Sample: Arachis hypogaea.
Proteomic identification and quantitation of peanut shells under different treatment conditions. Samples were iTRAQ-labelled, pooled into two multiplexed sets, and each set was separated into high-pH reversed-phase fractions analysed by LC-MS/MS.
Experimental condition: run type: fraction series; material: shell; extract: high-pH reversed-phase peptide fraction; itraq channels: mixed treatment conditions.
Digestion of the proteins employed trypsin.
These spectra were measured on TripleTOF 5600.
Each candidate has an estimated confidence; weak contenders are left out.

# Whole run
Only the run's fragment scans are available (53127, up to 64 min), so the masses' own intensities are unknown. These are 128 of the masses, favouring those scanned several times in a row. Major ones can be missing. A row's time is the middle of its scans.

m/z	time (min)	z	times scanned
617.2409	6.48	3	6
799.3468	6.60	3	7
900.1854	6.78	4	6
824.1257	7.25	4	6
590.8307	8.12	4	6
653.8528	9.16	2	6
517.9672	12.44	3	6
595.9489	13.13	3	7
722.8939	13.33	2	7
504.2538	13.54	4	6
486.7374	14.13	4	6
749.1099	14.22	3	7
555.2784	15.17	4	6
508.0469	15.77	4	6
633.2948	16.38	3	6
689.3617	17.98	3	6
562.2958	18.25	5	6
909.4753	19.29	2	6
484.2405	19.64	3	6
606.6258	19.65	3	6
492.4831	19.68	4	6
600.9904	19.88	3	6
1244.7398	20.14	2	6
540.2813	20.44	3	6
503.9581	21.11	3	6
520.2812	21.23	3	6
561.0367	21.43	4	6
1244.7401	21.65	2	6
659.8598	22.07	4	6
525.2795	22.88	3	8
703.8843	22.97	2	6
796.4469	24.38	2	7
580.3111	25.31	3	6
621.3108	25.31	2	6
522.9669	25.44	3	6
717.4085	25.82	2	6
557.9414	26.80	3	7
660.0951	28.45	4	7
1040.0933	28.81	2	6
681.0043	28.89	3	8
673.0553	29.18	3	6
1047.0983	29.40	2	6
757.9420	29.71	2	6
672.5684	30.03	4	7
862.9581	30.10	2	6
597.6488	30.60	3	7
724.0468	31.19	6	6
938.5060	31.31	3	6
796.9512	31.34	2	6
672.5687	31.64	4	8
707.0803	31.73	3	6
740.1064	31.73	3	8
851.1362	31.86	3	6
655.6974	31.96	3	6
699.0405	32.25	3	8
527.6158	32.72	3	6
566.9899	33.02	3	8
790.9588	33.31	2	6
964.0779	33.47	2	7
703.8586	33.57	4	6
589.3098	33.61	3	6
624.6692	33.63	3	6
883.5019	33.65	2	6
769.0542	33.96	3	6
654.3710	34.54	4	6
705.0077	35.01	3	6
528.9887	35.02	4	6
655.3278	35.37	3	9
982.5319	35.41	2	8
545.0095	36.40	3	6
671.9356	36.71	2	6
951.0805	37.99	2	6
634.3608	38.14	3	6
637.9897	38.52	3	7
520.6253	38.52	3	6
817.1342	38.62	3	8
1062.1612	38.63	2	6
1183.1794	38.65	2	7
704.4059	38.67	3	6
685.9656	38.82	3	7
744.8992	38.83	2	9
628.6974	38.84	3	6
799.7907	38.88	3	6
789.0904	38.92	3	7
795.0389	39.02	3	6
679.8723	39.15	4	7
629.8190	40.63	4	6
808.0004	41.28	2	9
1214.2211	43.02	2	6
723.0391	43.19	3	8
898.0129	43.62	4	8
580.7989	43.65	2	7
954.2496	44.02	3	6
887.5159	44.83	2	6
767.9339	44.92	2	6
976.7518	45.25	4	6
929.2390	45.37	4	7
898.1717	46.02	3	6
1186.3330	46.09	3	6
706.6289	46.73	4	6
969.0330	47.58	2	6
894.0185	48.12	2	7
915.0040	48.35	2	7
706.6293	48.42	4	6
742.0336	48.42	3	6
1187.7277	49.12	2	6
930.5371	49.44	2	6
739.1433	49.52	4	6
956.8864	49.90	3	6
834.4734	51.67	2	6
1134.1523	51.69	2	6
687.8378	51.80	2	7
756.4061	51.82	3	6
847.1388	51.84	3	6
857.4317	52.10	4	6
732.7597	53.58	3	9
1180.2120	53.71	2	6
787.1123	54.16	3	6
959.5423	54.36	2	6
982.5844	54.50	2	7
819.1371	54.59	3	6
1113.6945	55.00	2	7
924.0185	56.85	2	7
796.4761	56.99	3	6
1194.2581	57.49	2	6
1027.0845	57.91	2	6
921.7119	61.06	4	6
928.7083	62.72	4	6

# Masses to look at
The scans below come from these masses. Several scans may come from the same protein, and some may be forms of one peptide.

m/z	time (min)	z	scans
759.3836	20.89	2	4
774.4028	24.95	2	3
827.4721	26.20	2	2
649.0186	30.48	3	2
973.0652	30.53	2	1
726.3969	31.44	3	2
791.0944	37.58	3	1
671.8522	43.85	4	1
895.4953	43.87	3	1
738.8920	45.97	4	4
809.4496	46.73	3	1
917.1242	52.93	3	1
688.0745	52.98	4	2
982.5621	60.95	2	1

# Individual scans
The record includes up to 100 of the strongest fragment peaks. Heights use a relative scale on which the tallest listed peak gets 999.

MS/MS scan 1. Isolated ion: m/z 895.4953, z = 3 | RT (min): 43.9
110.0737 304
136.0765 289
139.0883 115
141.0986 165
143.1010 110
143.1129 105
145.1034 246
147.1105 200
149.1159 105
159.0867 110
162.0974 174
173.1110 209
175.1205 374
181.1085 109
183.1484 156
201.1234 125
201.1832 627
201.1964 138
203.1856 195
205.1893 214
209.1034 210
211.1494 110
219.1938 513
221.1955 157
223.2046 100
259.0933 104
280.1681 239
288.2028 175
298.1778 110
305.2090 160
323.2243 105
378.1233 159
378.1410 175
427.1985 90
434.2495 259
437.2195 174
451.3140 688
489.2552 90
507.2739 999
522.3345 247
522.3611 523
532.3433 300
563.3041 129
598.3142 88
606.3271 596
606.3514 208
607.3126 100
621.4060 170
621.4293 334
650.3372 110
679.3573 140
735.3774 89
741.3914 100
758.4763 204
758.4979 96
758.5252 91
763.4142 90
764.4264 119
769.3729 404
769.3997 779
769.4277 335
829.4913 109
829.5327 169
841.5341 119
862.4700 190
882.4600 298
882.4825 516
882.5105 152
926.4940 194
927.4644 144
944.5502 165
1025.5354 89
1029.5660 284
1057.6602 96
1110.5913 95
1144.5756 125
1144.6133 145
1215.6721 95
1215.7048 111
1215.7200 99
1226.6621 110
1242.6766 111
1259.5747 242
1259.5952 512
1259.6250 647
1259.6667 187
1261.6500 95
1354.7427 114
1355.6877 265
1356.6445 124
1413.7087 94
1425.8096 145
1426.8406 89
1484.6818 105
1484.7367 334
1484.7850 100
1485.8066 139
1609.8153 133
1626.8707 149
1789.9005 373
Assignments: 451.3140 y1 | 522.3611 y2 | 621.4293 y3 | 758.4763 y4 | 829.5327 y5 | 944.5502 y6 | 1215.7048 y9 | 1425.8096 y11 | 507.2739 b2 | 606.3514 b3 | 769.3997 b4 | 882.4825 b5 | 1029.5660 b6 | 1144.5756 b7 | 1259.5952 b8 | 1356.6445 b9 | 489.2552 b2-18 | 1609.8153 b12-18 | 280.1681 int. PLS-18 | 298.1778 int. PLS | 110.0737 H immonium | 136.0765 Y immonium
Rank 1: [iTRAQ8plex]-SDVYIFDDPLSALDAHVAK[iTRAQ8plex] [0.99]
From: ABC-type xenobiotic transporter (Ahy_A10g051313, A0A445BCC1)

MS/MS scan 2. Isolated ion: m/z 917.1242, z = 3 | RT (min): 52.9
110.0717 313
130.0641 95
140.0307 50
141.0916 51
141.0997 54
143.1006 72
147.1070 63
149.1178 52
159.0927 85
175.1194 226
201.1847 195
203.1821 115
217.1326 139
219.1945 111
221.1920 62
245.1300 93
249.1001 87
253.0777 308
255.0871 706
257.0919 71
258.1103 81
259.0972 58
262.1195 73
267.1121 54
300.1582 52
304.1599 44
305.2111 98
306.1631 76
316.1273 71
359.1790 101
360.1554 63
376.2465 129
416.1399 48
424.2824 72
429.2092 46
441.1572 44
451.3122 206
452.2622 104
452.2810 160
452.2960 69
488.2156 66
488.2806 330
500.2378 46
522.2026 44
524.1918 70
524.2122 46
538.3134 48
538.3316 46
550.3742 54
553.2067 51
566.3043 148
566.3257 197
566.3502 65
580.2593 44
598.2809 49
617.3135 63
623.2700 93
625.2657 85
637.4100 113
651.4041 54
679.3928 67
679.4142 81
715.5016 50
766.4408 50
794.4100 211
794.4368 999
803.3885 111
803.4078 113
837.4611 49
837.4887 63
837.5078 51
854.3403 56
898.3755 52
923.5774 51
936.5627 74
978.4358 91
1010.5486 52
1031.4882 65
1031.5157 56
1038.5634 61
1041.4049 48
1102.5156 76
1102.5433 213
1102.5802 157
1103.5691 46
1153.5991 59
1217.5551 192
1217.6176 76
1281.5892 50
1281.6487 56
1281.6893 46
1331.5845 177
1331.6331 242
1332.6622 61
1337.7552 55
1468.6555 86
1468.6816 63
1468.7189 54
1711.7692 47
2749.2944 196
Assignments: 175.1194 y1 | 304.1599 y2 | 488.2806 y4 | 617.3135 y5 | 803.4078 y6 | 1031.5157 y8 | 1102.5433 y9 | 1331.6331 y11 | 1468.6816 y12 | 1711.7692 y14 | 978.4358 y16(2+) | 452.2810 b1 | 566.3257 b2 | 679.4142 b3 | 794.4368 b4 | 1038.5634 b6 | 1281.6487 b8 | 300.1582 y5-18(2+) | 424.2824 a1 | 538.3316 a2 | 651.4041 a3 | 766.4408 a4 | 360.1554 int. DPF | 416.1399 int. NDAD | 488.2156 int. PFNE | 110.0717 H immonium | 159.0927 W immonium | 305.2111 tag ion
Rank 1: [iTRAQ8plex]-FNLDPFNEHNDADLWEALER [0.99]
From: ABC-type xenobiotic transporter (Ahy_A10g051313, A0A445BCC1)

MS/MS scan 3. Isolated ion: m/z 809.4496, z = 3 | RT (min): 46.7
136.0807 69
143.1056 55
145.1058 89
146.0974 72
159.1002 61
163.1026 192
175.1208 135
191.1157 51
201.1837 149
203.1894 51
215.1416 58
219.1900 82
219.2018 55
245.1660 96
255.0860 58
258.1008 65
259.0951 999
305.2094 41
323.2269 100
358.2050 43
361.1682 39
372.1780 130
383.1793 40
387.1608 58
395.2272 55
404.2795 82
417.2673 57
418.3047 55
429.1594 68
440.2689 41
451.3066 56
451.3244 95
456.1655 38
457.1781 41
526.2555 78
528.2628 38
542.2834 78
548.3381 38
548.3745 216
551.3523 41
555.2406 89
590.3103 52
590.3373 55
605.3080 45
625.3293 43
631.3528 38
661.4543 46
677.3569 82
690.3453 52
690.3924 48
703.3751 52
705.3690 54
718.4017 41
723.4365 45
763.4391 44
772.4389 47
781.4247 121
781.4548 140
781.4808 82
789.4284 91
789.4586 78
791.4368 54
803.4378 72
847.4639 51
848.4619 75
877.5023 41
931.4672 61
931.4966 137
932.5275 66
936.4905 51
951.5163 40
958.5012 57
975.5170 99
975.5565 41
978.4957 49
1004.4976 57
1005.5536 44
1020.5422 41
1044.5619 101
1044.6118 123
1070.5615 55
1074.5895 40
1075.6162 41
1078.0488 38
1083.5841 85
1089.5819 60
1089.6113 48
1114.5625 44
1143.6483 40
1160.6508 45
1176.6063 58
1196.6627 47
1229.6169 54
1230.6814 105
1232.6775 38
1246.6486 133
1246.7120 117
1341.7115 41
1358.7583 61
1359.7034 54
Assignments: 451.3244 y1 | 548.3745 y2 | 661.4543 y3 | 1230.6814 y9 | 605.3080 b4 | 718.4017 b5 | 789.4284 b6 | 1083.5841 b8 | 1196.6627 b9 | 803.4378 prec-18(3+)
Rank 1: [iTRAQ8plex]-GADGIAFFIAAPDSQIPK[iTRAQ8plex] [0.70]; something unlisted [0.30]
From: Mannose/glucose-binding lectin (B4UWC8), if the peptide is right

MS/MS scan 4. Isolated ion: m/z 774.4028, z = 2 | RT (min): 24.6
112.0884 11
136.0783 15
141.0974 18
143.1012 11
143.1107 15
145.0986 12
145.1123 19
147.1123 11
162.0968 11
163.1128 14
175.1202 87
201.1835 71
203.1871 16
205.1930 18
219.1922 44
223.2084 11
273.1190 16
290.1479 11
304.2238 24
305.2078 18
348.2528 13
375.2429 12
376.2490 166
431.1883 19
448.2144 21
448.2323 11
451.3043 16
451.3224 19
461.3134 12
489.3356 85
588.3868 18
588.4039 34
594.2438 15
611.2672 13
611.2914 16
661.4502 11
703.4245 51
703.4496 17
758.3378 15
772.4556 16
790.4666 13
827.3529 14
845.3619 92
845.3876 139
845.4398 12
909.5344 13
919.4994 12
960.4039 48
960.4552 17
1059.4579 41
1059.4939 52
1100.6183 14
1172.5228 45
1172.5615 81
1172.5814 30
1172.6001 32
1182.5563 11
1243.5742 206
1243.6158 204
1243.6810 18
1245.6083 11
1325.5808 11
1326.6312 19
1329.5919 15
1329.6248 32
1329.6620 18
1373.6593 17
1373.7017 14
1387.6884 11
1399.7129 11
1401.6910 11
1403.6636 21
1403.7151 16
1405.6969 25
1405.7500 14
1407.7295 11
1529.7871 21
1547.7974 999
Assignments: 175.1202 y1 | 290.1479 y2 | 448.2144 y4 | 611.2672 y5 | 758.3378 y6 | 845.3876 y7 | 960.4039 y8 | 1059.4579 y9 | 1172.5615 y10 | 376.2490 b1 | 489.3356 b2 | 588.4039 b3 | 703.4245 b4 | 790.4666 b5 | 1373.7017 b10 | 273.1190 y2-17 | 431.1883 y4-17 | 594.2438 y5-17 | 827.3529 y7-18 | 772.4556 b5-18 | 348.2528 a1 | 1547.7974 prec | 112.0884 R-17 immonium | 136.0783 Y immonium
Rank 1: [iTRAQ8plex]-ALVDSFYGTDR [0.99]
From: Plastid lipid-associated protein/fibrillin conserved domain-containing protein (Ahy_A04g021162, A0A445DJV5)

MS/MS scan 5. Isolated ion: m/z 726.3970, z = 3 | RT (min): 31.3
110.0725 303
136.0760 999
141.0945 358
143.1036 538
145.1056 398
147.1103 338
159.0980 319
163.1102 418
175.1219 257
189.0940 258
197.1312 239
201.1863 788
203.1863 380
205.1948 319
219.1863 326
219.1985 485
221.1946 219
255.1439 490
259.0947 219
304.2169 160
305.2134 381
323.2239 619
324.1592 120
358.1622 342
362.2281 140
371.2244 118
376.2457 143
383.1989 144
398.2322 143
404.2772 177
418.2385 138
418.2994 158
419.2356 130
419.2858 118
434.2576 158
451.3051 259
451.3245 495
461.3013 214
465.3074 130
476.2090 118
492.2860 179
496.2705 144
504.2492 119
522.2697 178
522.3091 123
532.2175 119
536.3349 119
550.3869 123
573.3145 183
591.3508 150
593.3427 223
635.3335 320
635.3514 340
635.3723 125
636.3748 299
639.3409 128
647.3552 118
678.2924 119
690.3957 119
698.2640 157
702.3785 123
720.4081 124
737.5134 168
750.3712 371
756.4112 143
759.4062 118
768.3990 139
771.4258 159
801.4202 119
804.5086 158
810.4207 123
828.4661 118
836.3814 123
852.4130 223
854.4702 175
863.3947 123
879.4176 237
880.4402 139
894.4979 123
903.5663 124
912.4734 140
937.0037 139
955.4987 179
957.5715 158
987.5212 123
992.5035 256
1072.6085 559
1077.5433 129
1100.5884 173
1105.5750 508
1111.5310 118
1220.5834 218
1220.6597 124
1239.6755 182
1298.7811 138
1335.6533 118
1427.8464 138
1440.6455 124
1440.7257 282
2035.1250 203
Assignments: 175.1219 y1 | 522.2697 y4 | 635.3514 y5 | 750.3712 y6 | 879.4176 y7 | 992.5035 y8 | 1105.5750 y9 | 1440.7257 y12 | 737.5134 b1 | 1072.6085 b4 | 1298.7811 b6 | 1427.8464 b7 | 828.4661 b9(2+) | 255.1439 y2-17 | 504.2492 y4-18 | 720.4081 prec-18(3+) | 358.1622 int. IED | 136.0760 Y immonium | 305.2134 tag ion
Rank 1: [iTRAQ8plex]-K[iTRAQ8plex]GYDIIEDLYSPR [0.99]
From: Importin N-terminal domain-containing protein (Ahy_A04g017260, A0A445DAJ0)

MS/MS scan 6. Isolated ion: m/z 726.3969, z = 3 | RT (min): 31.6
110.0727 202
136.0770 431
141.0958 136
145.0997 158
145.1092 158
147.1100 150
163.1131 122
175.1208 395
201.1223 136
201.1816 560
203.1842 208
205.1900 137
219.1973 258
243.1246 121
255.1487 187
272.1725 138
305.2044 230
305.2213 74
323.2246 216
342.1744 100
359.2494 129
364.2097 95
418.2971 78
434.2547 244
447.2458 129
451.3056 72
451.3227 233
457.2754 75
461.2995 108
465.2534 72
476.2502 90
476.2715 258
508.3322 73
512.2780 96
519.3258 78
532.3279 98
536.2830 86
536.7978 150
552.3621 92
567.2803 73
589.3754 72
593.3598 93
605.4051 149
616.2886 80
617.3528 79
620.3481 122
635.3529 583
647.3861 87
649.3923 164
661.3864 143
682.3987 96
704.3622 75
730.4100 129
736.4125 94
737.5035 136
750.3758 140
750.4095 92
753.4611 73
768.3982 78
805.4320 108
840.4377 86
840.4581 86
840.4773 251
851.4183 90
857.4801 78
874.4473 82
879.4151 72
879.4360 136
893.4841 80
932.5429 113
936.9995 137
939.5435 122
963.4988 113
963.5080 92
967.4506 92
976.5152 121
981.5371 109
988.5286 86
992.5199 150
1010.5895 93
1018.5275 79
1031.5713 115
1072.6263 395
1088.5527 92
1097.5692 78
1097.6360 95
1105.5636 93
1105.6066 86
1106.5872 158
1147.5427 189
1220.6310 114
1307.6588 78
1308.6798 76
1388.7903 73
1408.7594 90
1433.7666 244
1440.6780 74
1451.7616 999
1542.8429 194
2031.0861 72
The same precursor as scan 5 and at about the same time. Recurring here: scan 5's b1, b4, y1, y5, y6, y7 and y8.
Assignments: 175.1208 y1 | 272.1725 y2 | 635.3529 y5 | 750.3758 y6 | 879.4151 y7 | 992.5199 y8 | 1105.6066 y9 | 1220.6310 y10 | 1440.6780 y12 | 737.5035 b1 | 1072.6263 b4 | 593.3598 b5(2+) | 1542.8429 b8 | 255.1487 y2-17 | 342.1744 y3-17 | 617.3528 y5-18 | 1088.5527 y9-17 | 136.0770 Y immonium
Rank 1: [iTRAQ8plex]-K[iTRAQ8plex]GYDIIEDLYSPR [0.99]
From: Importin N-terminal domain-containing protein (Ahy_A04g017260, A0A445DAJ0)

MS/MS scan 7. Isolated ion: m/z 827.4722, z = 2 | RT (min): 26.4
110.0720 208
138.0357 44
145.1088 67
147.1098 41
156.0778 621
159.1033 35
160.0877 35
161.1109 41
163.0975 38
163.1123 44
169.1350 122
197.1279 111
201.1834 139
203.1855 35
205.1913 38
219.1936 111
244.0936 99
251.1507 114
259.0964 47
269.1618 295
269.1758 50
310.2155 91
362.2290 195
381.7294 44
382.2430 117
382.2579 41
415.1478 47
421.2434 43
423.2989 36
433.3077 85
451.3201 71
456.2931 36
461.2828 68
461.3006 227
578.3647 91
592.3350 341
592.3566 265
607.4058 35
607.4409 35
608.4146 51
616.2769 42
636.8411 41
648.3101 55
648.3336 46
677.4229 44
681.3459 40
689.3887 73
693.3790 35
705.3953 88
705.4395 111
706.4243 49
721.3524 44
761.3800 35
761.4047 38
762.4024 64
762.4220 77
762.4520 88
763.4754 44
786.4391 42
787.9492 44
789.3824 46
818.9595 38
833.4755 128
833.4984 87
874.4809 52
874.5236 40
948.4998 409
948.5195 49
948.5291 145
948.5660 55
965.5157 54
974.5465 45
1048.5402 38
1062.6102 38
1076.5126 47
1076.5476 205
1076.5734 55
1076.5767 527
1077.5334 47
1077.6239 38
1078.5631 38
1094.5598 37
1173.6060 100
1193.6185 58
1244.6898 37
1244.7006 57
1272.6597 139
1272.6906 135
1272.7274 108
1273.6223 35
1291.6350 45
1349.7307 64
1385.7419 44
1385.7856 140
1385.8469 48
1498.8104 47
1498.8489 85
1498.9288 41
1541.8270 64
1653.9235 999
Assignments: 156.0778 y1 | 269.1618 y2 | 382.2430 y3 | 578.3647 y5 | 706.4243 y6 | 1062.6102 y10 | 1193.6185 y11 | 362.2290 b1 | 461.3006 b2 | 592.3350 b3 | 705.4395 b4 | 762.4520 b5 | 833.4755 b6 | 948.5195 b7 | 1076.5734 b8 | 1173.6060 b9 | 1272.6906 b10 | 1385.7856 b11 | 1498.8489 b12 | 251.1507 y2-18 | 689.3887 y6-17 | 874.4809 y8-18 | 433.3077 a2 | 1244.7006 a10 | 818.9595 prec-17(2+) | 1653.9235 prec | 244.0936 int. GAD | 423.2989 int. PVIL | 110.0720 H immonium
Rank 1: [iTRAQ8plex]-GVMLGADQPVILH [0.99]
From: malate dehydrogenase (Ahy_B09g097821, A0A444XPX7)

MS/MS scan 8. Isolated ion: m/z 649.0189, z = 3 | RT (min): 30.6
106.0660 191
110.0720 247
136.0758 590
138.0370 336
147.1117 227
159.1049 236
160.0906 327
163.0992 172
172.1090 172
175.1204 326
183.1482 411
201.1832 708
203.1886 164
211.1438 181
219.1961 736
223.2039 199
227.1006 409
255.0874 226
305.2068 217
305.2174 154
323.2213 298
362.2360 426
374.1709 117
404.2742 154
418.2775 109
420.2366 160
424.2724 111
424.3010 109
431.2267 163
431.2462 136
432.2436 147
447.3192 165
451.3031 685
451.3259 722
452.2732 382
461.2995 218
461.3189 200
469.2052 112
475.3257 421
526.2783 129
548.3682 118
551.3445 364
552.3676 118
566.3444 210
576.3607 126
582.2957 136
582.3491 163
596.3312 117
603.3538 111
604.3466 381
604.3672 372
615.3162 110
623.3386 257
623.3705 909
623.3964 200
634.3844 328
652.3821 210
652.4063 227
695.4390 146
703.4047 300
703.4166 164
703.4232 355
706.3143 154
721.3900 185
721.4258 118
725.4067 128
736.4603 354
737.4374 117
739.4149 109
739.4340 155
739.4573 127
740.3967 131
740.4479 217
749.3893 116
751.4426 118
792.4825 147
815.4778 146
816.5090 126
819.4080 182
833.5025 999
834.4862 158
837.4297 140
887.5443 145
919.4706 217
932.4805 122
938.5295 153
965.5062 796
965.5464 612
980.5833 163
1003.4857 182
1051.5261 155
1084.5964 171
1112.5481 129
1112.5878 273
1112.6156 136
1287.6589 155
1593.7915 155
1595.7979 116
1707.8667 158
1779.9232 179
Assignments: 451.3259 y1 | 566.3444 y2 | 623.3705 y3 | 736.4603 y4 | 833.5025 y5 | 980.5833 y6 | 452.2732 b1 | 551.3445 b2 | 652.4063 b3 | 739.4340 b4 | 965.5062 b6 | 1112.5878 b7 | 815.4778 y5-18 | 634.3844 b3-18 | 721.4258 b4-18 | 1084.5964 a7 | 374.1709 int. PEF
Rank 1: [iTRAQ8plex]-FVTSPEFPLGDK[iTRAQ8plex] [0.99]
From: Serine hydroxymethyltransferase (Ahy_B04g072808, A0A444ZP19)

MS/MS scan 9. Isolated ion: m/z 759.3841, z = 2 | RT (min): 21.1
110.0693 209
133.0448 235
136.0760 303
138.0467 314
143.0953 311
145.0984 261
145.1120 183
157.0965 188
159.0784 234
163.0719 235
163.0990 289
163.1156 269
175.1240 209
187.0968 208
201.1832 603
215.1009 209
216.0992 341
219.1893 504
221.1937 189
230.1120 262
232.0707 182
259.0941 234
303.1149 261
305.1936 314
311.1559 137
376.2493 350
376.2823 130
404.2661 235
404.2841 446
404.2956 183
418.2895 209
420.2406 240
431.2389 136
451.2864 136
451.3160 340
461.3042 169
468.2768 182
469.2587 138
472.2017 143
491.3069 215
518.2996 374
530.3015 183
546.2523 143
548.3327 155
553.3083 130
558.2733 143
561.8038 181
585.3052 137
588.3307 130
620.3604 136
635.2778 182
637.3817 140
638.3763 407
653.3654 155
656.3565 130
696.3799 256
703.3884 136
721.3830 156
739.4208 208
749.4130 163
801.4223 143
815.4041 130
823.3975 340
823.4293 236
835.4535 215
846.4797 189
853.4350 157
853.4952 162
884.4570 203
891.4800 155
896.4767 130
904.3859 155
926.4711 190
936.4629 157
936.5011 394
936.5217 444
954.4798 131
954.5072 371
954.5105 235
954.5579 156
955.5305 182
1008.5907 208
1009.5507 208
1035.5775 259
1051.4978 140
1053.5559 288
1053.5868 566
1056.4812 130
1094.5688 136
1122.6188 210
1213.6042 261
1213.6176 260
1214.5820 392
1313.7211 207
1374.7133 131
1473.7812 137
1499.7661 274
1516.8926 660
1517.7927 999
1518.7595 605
Assignments: 163.0719 y2 | 404.2841 b1 | 491.3069 b2 | 638.3763 b3 | 739.4208 b4 | 954.5105 b6 | 1053.5868 b7 | 1213.6176 b8 | 216.0992 y3-18 | 620.3604 b3-18 | 835.4535 b5-18 | 936.5011 b6-18 | 1035.5775 b7-18 | 376.2823 a1
Rank 1: [iTRAQ8plex]-VSFTNTVC[Carbamidomethyl]AASG [0.99]
From: Peptidase A1 domain-containing protein (Ahy_B01g052243, A0A445ANX3)

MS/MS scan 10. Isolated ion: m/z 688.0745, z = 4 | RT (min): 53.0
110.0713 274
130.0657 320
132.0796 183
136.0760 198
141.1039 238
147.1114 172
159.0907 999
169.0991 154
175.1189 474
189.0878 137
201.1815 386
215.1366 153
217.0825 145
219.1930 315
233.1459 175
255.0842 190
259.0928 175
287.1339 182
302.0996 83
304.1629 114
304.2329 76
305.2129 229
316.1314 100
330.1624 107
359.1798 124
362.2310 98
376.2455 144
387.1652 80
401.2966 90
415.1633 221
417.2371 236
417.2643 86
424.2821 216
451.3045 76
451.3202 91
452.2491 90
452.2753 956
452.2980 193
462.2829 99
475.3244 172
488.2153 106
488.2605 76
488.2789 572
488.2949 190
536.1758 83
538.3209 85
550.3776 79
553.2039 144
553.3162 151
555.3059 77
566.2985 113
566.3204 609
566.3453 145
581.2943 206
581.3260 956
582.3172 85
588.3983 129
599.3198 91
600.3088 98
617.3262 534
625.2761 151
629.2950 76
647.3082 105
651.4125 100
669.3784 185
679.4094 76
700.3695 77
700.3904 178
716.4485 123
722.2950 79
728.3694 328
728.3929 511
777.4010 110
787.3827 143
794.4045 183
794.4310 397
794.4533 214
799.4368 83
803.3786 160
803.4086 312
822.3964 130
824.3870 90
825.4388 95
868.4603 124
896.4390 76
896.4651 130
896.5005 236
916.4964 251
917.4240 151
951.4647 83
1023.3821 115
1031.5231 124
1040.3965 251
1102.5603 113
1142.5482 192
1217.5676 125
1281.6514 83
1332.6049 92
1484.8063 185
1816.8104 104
Same neutral mass as scan 2, in a different charge state and at about the same time. The peaks in common include scan 2's b8, y1, y2, y4, y5, y6, y8 and y9.
Assignments: 175.1189 y1 | 304.1629 y2 | 488.2789 y4 | 617.3262 y5 | 803.4086 y6 | 916.4964 y7 | 1031.5231 y8 | 1102.5603 y9 | 1217.5676 y10 | 452.2753 b1 | 566.3204 b2 | 679.4094 b3 | 794.4310 b4 | 1281.6514 b8 | 824.3870 b11(2+) | 917.4240 b13(2+) | 287.1339 y2-17 | 599.3198 y5-18 | 600.3088 y5-17 | 777.4010 b4-17 | 1816.8104 b13-17 | 424.2821 a1 | 538.3209 a2 | 651.4125 a3 | 302.0996 int. DAD | 387.1652 int. WEA | 488.2153 int. PFNE | 625.2761 int. PFNEH | 110.0713 H immonium | 159.0907 W immonium | 305.2129 tag ion
Rank 1: [iTRAQ8plex]-FNLDPFNEHNDADLWEALER [0.99]
From: ABC-type xenobiotic transporter (Ahy_A10g051313, A0A445BCC1)

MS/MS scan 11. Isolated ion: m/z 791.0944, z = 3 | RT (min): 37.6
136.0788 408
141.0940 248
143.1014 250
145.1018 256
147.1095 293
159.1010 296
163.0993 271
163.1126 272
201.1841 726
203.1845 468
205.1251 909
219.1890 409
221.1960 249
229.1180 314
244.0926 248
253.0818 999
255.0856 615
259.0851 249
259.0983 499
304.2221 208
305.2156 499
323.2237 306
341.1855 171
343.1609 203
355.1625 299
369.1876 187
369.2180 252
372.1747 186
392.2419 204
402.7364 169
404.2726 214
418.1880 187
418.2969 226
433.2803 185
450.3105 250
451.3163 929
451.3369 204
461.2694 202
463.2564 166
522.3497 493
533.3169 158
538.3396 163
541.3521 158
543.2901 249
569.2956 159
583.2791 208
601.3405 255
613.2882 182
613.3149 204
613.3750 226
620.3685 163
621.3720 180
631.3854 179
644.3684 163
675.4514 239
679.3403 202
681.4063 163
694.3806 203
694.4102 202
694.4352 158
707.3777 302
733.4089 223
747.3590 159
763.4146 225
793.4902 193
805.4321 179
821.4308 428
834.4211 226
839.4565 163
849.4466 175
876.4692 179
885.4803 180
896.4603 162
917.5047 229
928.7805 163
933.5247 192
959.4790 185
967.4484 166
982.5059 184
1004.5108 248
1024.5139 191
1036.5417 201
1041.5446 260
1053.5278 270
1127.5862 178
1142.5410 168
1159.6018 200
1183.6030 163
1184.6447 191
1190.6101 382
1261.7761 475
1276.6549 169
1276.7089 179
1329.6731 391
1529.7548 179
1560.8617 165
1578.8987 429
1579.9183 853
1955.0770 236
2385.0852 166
Assignments: -
Rank 1: not identified

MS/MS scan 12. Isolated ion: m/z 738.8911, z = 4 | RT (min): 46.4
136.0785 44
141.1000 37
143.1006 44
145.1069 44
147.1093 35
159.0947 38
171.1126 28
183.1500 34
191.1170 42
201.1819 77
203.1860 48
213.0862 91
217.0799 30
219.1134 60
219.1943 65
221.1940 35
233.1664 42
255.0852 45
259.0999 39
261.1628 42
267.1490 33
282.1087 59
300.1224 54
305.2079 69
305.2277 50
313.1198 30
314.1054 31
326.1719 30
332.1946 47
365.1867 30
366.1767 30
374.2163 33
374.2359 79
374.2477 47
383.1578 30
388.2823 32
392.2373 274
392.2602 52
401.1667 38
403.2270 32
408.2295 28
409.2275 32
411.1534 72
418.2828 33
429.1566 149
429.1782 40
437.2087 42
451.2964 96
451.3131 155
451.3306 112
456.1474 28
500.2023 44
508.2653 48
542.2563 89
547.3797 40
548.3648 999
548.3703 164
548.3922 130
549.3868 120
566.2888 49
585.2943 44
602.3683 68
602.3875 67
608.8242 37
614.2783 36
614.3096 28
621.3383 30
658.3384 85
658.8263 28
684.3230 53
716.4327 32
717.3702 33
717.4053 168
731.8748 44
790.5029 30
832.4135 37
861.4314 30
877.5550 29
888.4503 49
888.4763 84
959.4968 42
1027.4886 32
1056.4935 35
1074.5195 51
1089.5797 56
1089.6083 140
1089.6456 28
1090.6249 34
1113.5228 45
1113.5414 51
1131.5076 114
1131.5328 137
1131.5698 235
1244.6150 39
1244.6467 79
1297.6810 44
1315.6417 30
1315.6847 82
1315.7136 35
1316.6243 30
Assignments: 451.3131 y1 | 548.3703 y2 | 392.2373 b1 | 888.4763 b6 | 959.4968 b7 | 1074.5195 b8 | 1131.5698 b9 | 1244.6467 b10 | 1315.6847 b11 | 1113.5414 b9-18 | 1297.6810 b11-18
Rank 1: [iTRAQ8plex]-SPNDIGADGIAFFIAAPDSQIPK[iTRAQ8plex] [0.90]
From: Mannose/glucose-binding lectin (B4UWC8)

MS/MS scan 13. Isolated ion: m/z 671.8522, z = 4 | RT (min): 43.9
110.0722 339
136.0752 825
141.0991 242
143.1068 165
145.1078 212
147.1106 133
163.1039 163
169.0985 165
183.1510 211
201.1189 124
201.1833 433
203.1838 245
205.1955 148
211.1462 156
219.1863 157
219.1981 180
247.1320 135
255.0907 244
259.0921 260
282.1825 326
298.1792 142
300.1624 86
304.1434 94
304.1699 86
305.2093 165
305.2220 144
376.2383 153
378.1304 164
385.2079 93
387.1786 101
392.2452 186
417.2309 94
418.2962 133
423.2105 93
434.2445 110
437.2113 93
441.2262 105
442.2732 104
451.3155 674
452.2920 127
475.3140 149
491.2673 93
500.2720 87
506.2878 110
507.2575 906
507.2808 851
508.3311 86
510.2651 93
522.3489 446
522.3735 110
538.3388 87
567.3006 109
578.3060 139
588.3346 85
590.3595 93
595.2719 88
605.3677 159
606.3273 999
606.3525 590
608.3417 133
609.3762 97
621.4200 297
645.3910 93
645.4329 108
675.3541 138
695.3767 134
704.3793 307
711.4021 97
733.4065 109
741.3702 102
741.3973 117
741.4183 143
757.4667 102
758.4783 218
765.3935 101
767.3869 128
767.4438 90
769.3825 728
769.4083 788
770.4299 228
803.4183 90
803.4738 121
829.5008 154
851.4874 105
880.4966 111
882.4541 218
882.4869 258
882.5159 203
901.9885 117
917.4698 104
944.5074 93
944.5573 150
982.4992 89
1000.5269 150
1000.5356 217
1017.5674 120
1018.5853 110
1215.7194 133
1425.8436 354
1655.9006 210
Same neutral mass as scan 1, in a different charge state and at about the same time. The peaks in common include scan 1's b4, b5, y1, y2, y3, y4, y6 and y9.
Assignments: 451.3155 y1 | 522.3489 y2 | 621.4200 y3 | 758.4783 y4 | 944.5573 y6 | 1215.7194 y9 | 608.3417 y9(2+) | 1425.8436 y11 | 1655.9006 y13 | 901.9885 y14(2+) | 392.2452 b1 | 507.2808 b2 | 769.4083 b4 | 882.4869 b5 | 588.3346 b3-18 | 298.1792 int. PLS | 378.1304 int. FDD | 110.0722 H immonium | 136.0752 Y immonium
Rank 1: [iTRAQ8plex]-SDVYIFDDPLSALDAHVAK[iTRAQ8plex] [0.99]
From: ABC-type xenobiotic transporter (Ahy_A10g051313, A0A445BCC1)

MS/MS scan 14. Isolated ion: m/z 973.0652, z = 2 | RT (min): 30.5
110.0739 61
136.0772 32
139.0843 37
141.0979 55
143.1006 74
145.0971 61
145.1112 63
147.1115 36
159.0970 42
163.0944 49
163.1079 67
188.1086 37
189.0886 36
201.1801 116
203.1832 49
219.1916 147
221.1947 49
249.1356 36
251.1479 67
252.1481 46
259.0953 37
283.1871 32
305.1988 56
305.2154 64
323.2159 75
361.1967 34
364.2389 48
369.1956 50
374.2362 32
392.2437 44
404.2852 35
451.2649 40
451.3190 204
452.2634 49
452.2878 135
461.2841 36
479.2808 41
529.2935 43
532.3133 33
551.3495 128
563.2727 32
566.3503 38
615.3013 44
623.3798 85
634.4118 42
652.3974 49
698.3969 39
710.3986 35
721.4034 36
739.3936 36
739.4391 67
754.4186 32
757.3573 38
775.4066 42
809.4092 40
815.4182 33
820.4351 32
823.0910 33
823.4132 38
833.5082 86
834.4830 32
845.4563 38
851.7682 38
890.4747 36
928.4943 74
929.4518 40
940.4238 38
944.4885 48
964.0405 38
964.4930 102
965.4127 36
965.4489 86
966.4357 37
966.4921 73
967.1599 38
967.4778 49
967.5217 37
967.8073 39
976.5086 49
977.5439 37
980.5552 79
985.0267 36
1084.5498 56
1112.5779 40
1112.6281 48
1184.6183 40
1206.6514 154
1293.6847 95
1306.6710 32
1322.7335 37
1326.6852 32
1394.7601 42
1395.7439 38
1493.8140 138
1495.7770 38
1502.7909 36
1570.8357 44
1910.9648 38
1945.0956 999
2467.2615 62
Same neutral mass as scan 8, at another charge and at about the same time. The peaks in common include that scan's b2, b3, b4, b7, y1, y2 and y5.
Assignments: 451.3190 y1 | 566.3503 y2 | 833.5082 y5 | 980.5552 y6 | 1206.6514 y8 | 1293.6847 y9 | 1394.7601 y10 | 1493.8140 y11 | 452.2878 b1 | 551.3495 b2 | 652.3974 b3 | 739.4391 b4 | 1112.5779 b7 | 1322.7335 b9 | 964.0405 prec-18(2+) | 1945.0956 prec | 305.2154 tag ion
Rank 1: [iTRAQ8plex]-FVTSPEFPLGDK[iTRAQ8plex] [0.99]
From: Serine hydroxymethyltransferase (Ahy_B04g072808, A0A444ZP19)

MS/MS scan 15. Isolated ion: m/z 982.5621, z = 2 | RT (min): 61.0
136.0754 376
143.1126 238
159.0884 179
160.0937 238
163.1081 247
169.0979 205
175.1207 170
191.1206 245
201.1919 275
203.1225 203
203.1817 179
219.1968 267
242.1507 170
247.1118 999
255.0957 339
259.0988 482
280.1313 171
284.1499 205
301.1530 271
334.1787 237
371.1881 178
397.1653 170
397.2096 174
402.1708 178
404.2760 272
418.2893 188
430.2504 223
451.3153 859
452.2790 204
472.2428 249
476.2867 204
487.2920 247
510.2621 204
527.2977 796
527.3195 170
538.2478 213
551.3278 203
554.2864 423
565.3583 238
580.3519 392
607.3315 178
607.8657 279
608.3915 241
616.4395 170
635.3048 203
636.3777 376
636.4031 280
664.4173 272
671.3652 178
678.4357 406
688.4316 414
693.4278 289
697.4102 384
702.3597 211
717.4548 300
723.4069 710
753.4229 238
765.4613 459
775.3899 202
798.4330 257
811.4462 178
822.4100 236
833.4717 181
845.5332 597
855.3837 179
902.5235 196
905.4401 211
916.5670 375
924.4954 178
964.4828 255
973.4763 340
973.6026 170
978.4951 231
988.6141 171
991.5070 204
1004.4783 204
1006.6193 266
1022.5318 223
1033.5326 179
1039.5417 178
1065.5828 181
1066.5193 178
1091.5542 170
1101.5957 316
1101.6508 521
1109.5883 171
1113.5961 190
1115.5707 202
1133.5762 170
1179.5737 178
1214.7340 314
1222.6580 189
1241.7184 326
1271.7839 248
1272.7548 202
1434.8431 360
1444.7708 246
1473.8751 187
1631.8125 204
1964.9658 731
Assignments: 247.1118 y2 | 404.2760 b1 | 616.4395 b3 | 845.5332 b6 | 916.5670 b7 | 973.6026 b8 | 1101.6508 b9 | 1214.7340 b10 | 1271.7839 b11 | 1434.8431 b12 | 136.0754 Y immonium
Rank 1: [iTRAQ8plex]-VLVTGAAGQIGYALVPM [0.99]
From: malate dehydrogenase (Ahy_B09g097821, A0A444XPX7)

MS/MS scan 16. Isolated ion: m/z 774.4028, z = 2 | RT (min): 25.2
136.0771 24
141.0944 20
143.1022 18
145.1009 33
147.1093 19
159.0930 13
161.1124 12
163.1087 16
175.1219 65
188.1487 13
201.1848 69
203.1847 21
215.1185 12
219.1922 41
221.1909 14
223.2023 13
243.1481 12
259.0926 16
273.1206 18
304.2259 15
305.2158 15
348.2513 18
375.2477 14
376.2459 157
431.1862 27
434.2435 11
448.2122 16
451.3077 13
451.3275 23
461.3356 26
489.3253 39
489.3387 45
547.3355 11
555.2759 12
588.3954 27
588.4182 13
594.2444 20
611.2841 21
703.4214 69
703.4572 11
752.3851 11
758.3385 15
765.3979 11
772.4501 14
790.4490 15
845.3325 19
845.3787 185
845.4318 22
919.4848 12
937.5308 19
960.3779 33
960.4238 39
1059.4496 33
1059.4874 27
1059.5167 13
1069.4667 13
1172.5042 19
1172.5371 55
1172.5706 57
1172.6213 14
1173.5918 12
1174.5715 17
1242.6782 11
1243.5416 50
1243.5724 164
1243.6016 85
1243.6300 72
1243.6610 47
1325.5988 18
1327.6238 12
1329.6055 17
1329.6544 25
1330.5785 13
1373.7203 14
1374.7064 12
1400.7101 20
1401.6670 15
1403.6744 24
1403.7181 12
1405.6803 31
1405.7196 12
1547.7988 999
Same precursor as scan 4. Recurring here: that scan's b4, b5, y1, y4, y6, y7, y8 and y10.
Assignments: 175.1219 y1 | 448.2122 y4 | 611.2841 y5 | 758.3385 y6 | 845.3787 y7 | 960.4238 y8 | 1059.4874 y9 | 1172.5706 y10 | 376.2459 b1 | 489.3387 b2 | 588.3954 b3 | 703.4214 b4 | 790.4490 b5 | 937.5308 b6 | 273.1206 y2-17 | 431.1862 y4-17 | 594.2444 y5-17 | 772.4501 b5-18 | 348.2513 a1 | 461.3356 a2 | 765.3979 prec-18(2+) | 1547.7988 prec | 136.0771 Y immonium
Rank 1: [iTRAQ8plex]-ALVDSFYGTDR [0.99]
From: Plastid lipid-associated protein/fibrillin conserved domain-containing protein (Ahy_A04g021162, A0A445DJV5)

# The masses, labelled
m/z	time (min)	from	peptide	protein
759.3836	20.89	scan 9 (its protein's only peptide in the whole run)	[iTRAQ8plex]-VSFTNTVC[Carbamidomethyl]AASG	Peptidase A1 domain-containing protein (A0A445ANX3) (rests on one peptide)
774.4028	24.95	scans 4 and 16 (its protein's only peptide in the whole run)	[iTRAQ8plex]-ALVDSFYGTDR	Plastid lipid-associated protein/fibrillin conserved domain-containing protein (A0A445DJV5) (rests on one peptide)
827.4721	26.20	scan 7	[iTRAQ8plex]-GVMLGADQPVILH	malate dehydrogenase (A0A444XPX7)
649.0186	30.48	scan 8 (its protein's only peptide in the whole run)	[iTRAQ8plex]-FVTSPEFPLGDK[iTRAQ8plex]	Serine hydroxymethyltransferase (A0A444ZP19) (rests on one peptide)
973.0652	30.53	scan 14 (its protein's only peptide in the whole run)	[iTRAQ8plex]-FVTSPEFPLGDK[iTRAQ8plex]	Serine hydroxymethyltransferase (A0A444ZP19) (rests on one peptide)
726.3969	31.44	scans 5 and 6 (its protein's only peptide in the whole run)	[iTRAQ8plex]-K[iTRAQ8plex]GYDIIEDLYSPR	Importin N-terminal domain-containing protein (A0A445DAJ0) (rests on one peptide)
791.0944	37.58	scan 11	unassigned	-
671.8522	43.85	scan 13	[iTRAQ8plex]-SDVYIFDDPLSALDAHVAK[iTRAQ8plex]	ABC-type xenobiotic transporter (A0A445BCC1)
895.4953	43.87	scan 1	[iTRAQ8plex]-SDVYIFDDPLSALDAHVAK[iTRAQ8plex]	ABC-type xenobiotic transporter (A0A445BCC1)
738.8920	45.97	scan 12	[iTRAQ8plex]-SPNDIGADGIAFFIAAPDSQIPK[iTRAQ8plex]	Mannose/glucose-binding lectin (B4UWC8)
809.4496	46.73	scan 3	[iTRAQ8plex]-GADGIAFFIAAPDSQIPK[iTRAQ8plex] (uncertain)	Mannose/glucose-binding lectin (B4UWC8), if the peptide is right
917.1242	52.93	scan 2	[iTRAQ8plex]-FNLDPFNEHNDADLWEALER	ABC-type xenobiotic transporter (A0A445BCC1)
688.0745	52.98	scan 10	[iTRAQ8plex]-FNLDPFNEHNDADLWEALER	ABC-type xenobiotic transporter (A0A445BCC1)
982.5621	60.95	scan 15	[iTRAQ8plex]-VLVTGAAGQIGYALVPM	malate dehydrogenase (A0A444XPX7)

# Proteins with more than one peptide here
- Scans 1, 2, 10 and 13: 2 peptides of ABC-type xenobiotic transporter (Ahy_A10g051313, A0A445BCC1). These scans cover residues 765-783 and 1336-1355 of its 1624 residues.
- Scans 7 and 15: 2 peptides of malate dehydrogenase (Ahy_B09g097821, A0A444XPX7). These scans cover residues 8-24 and 28-40 of its 420 residues.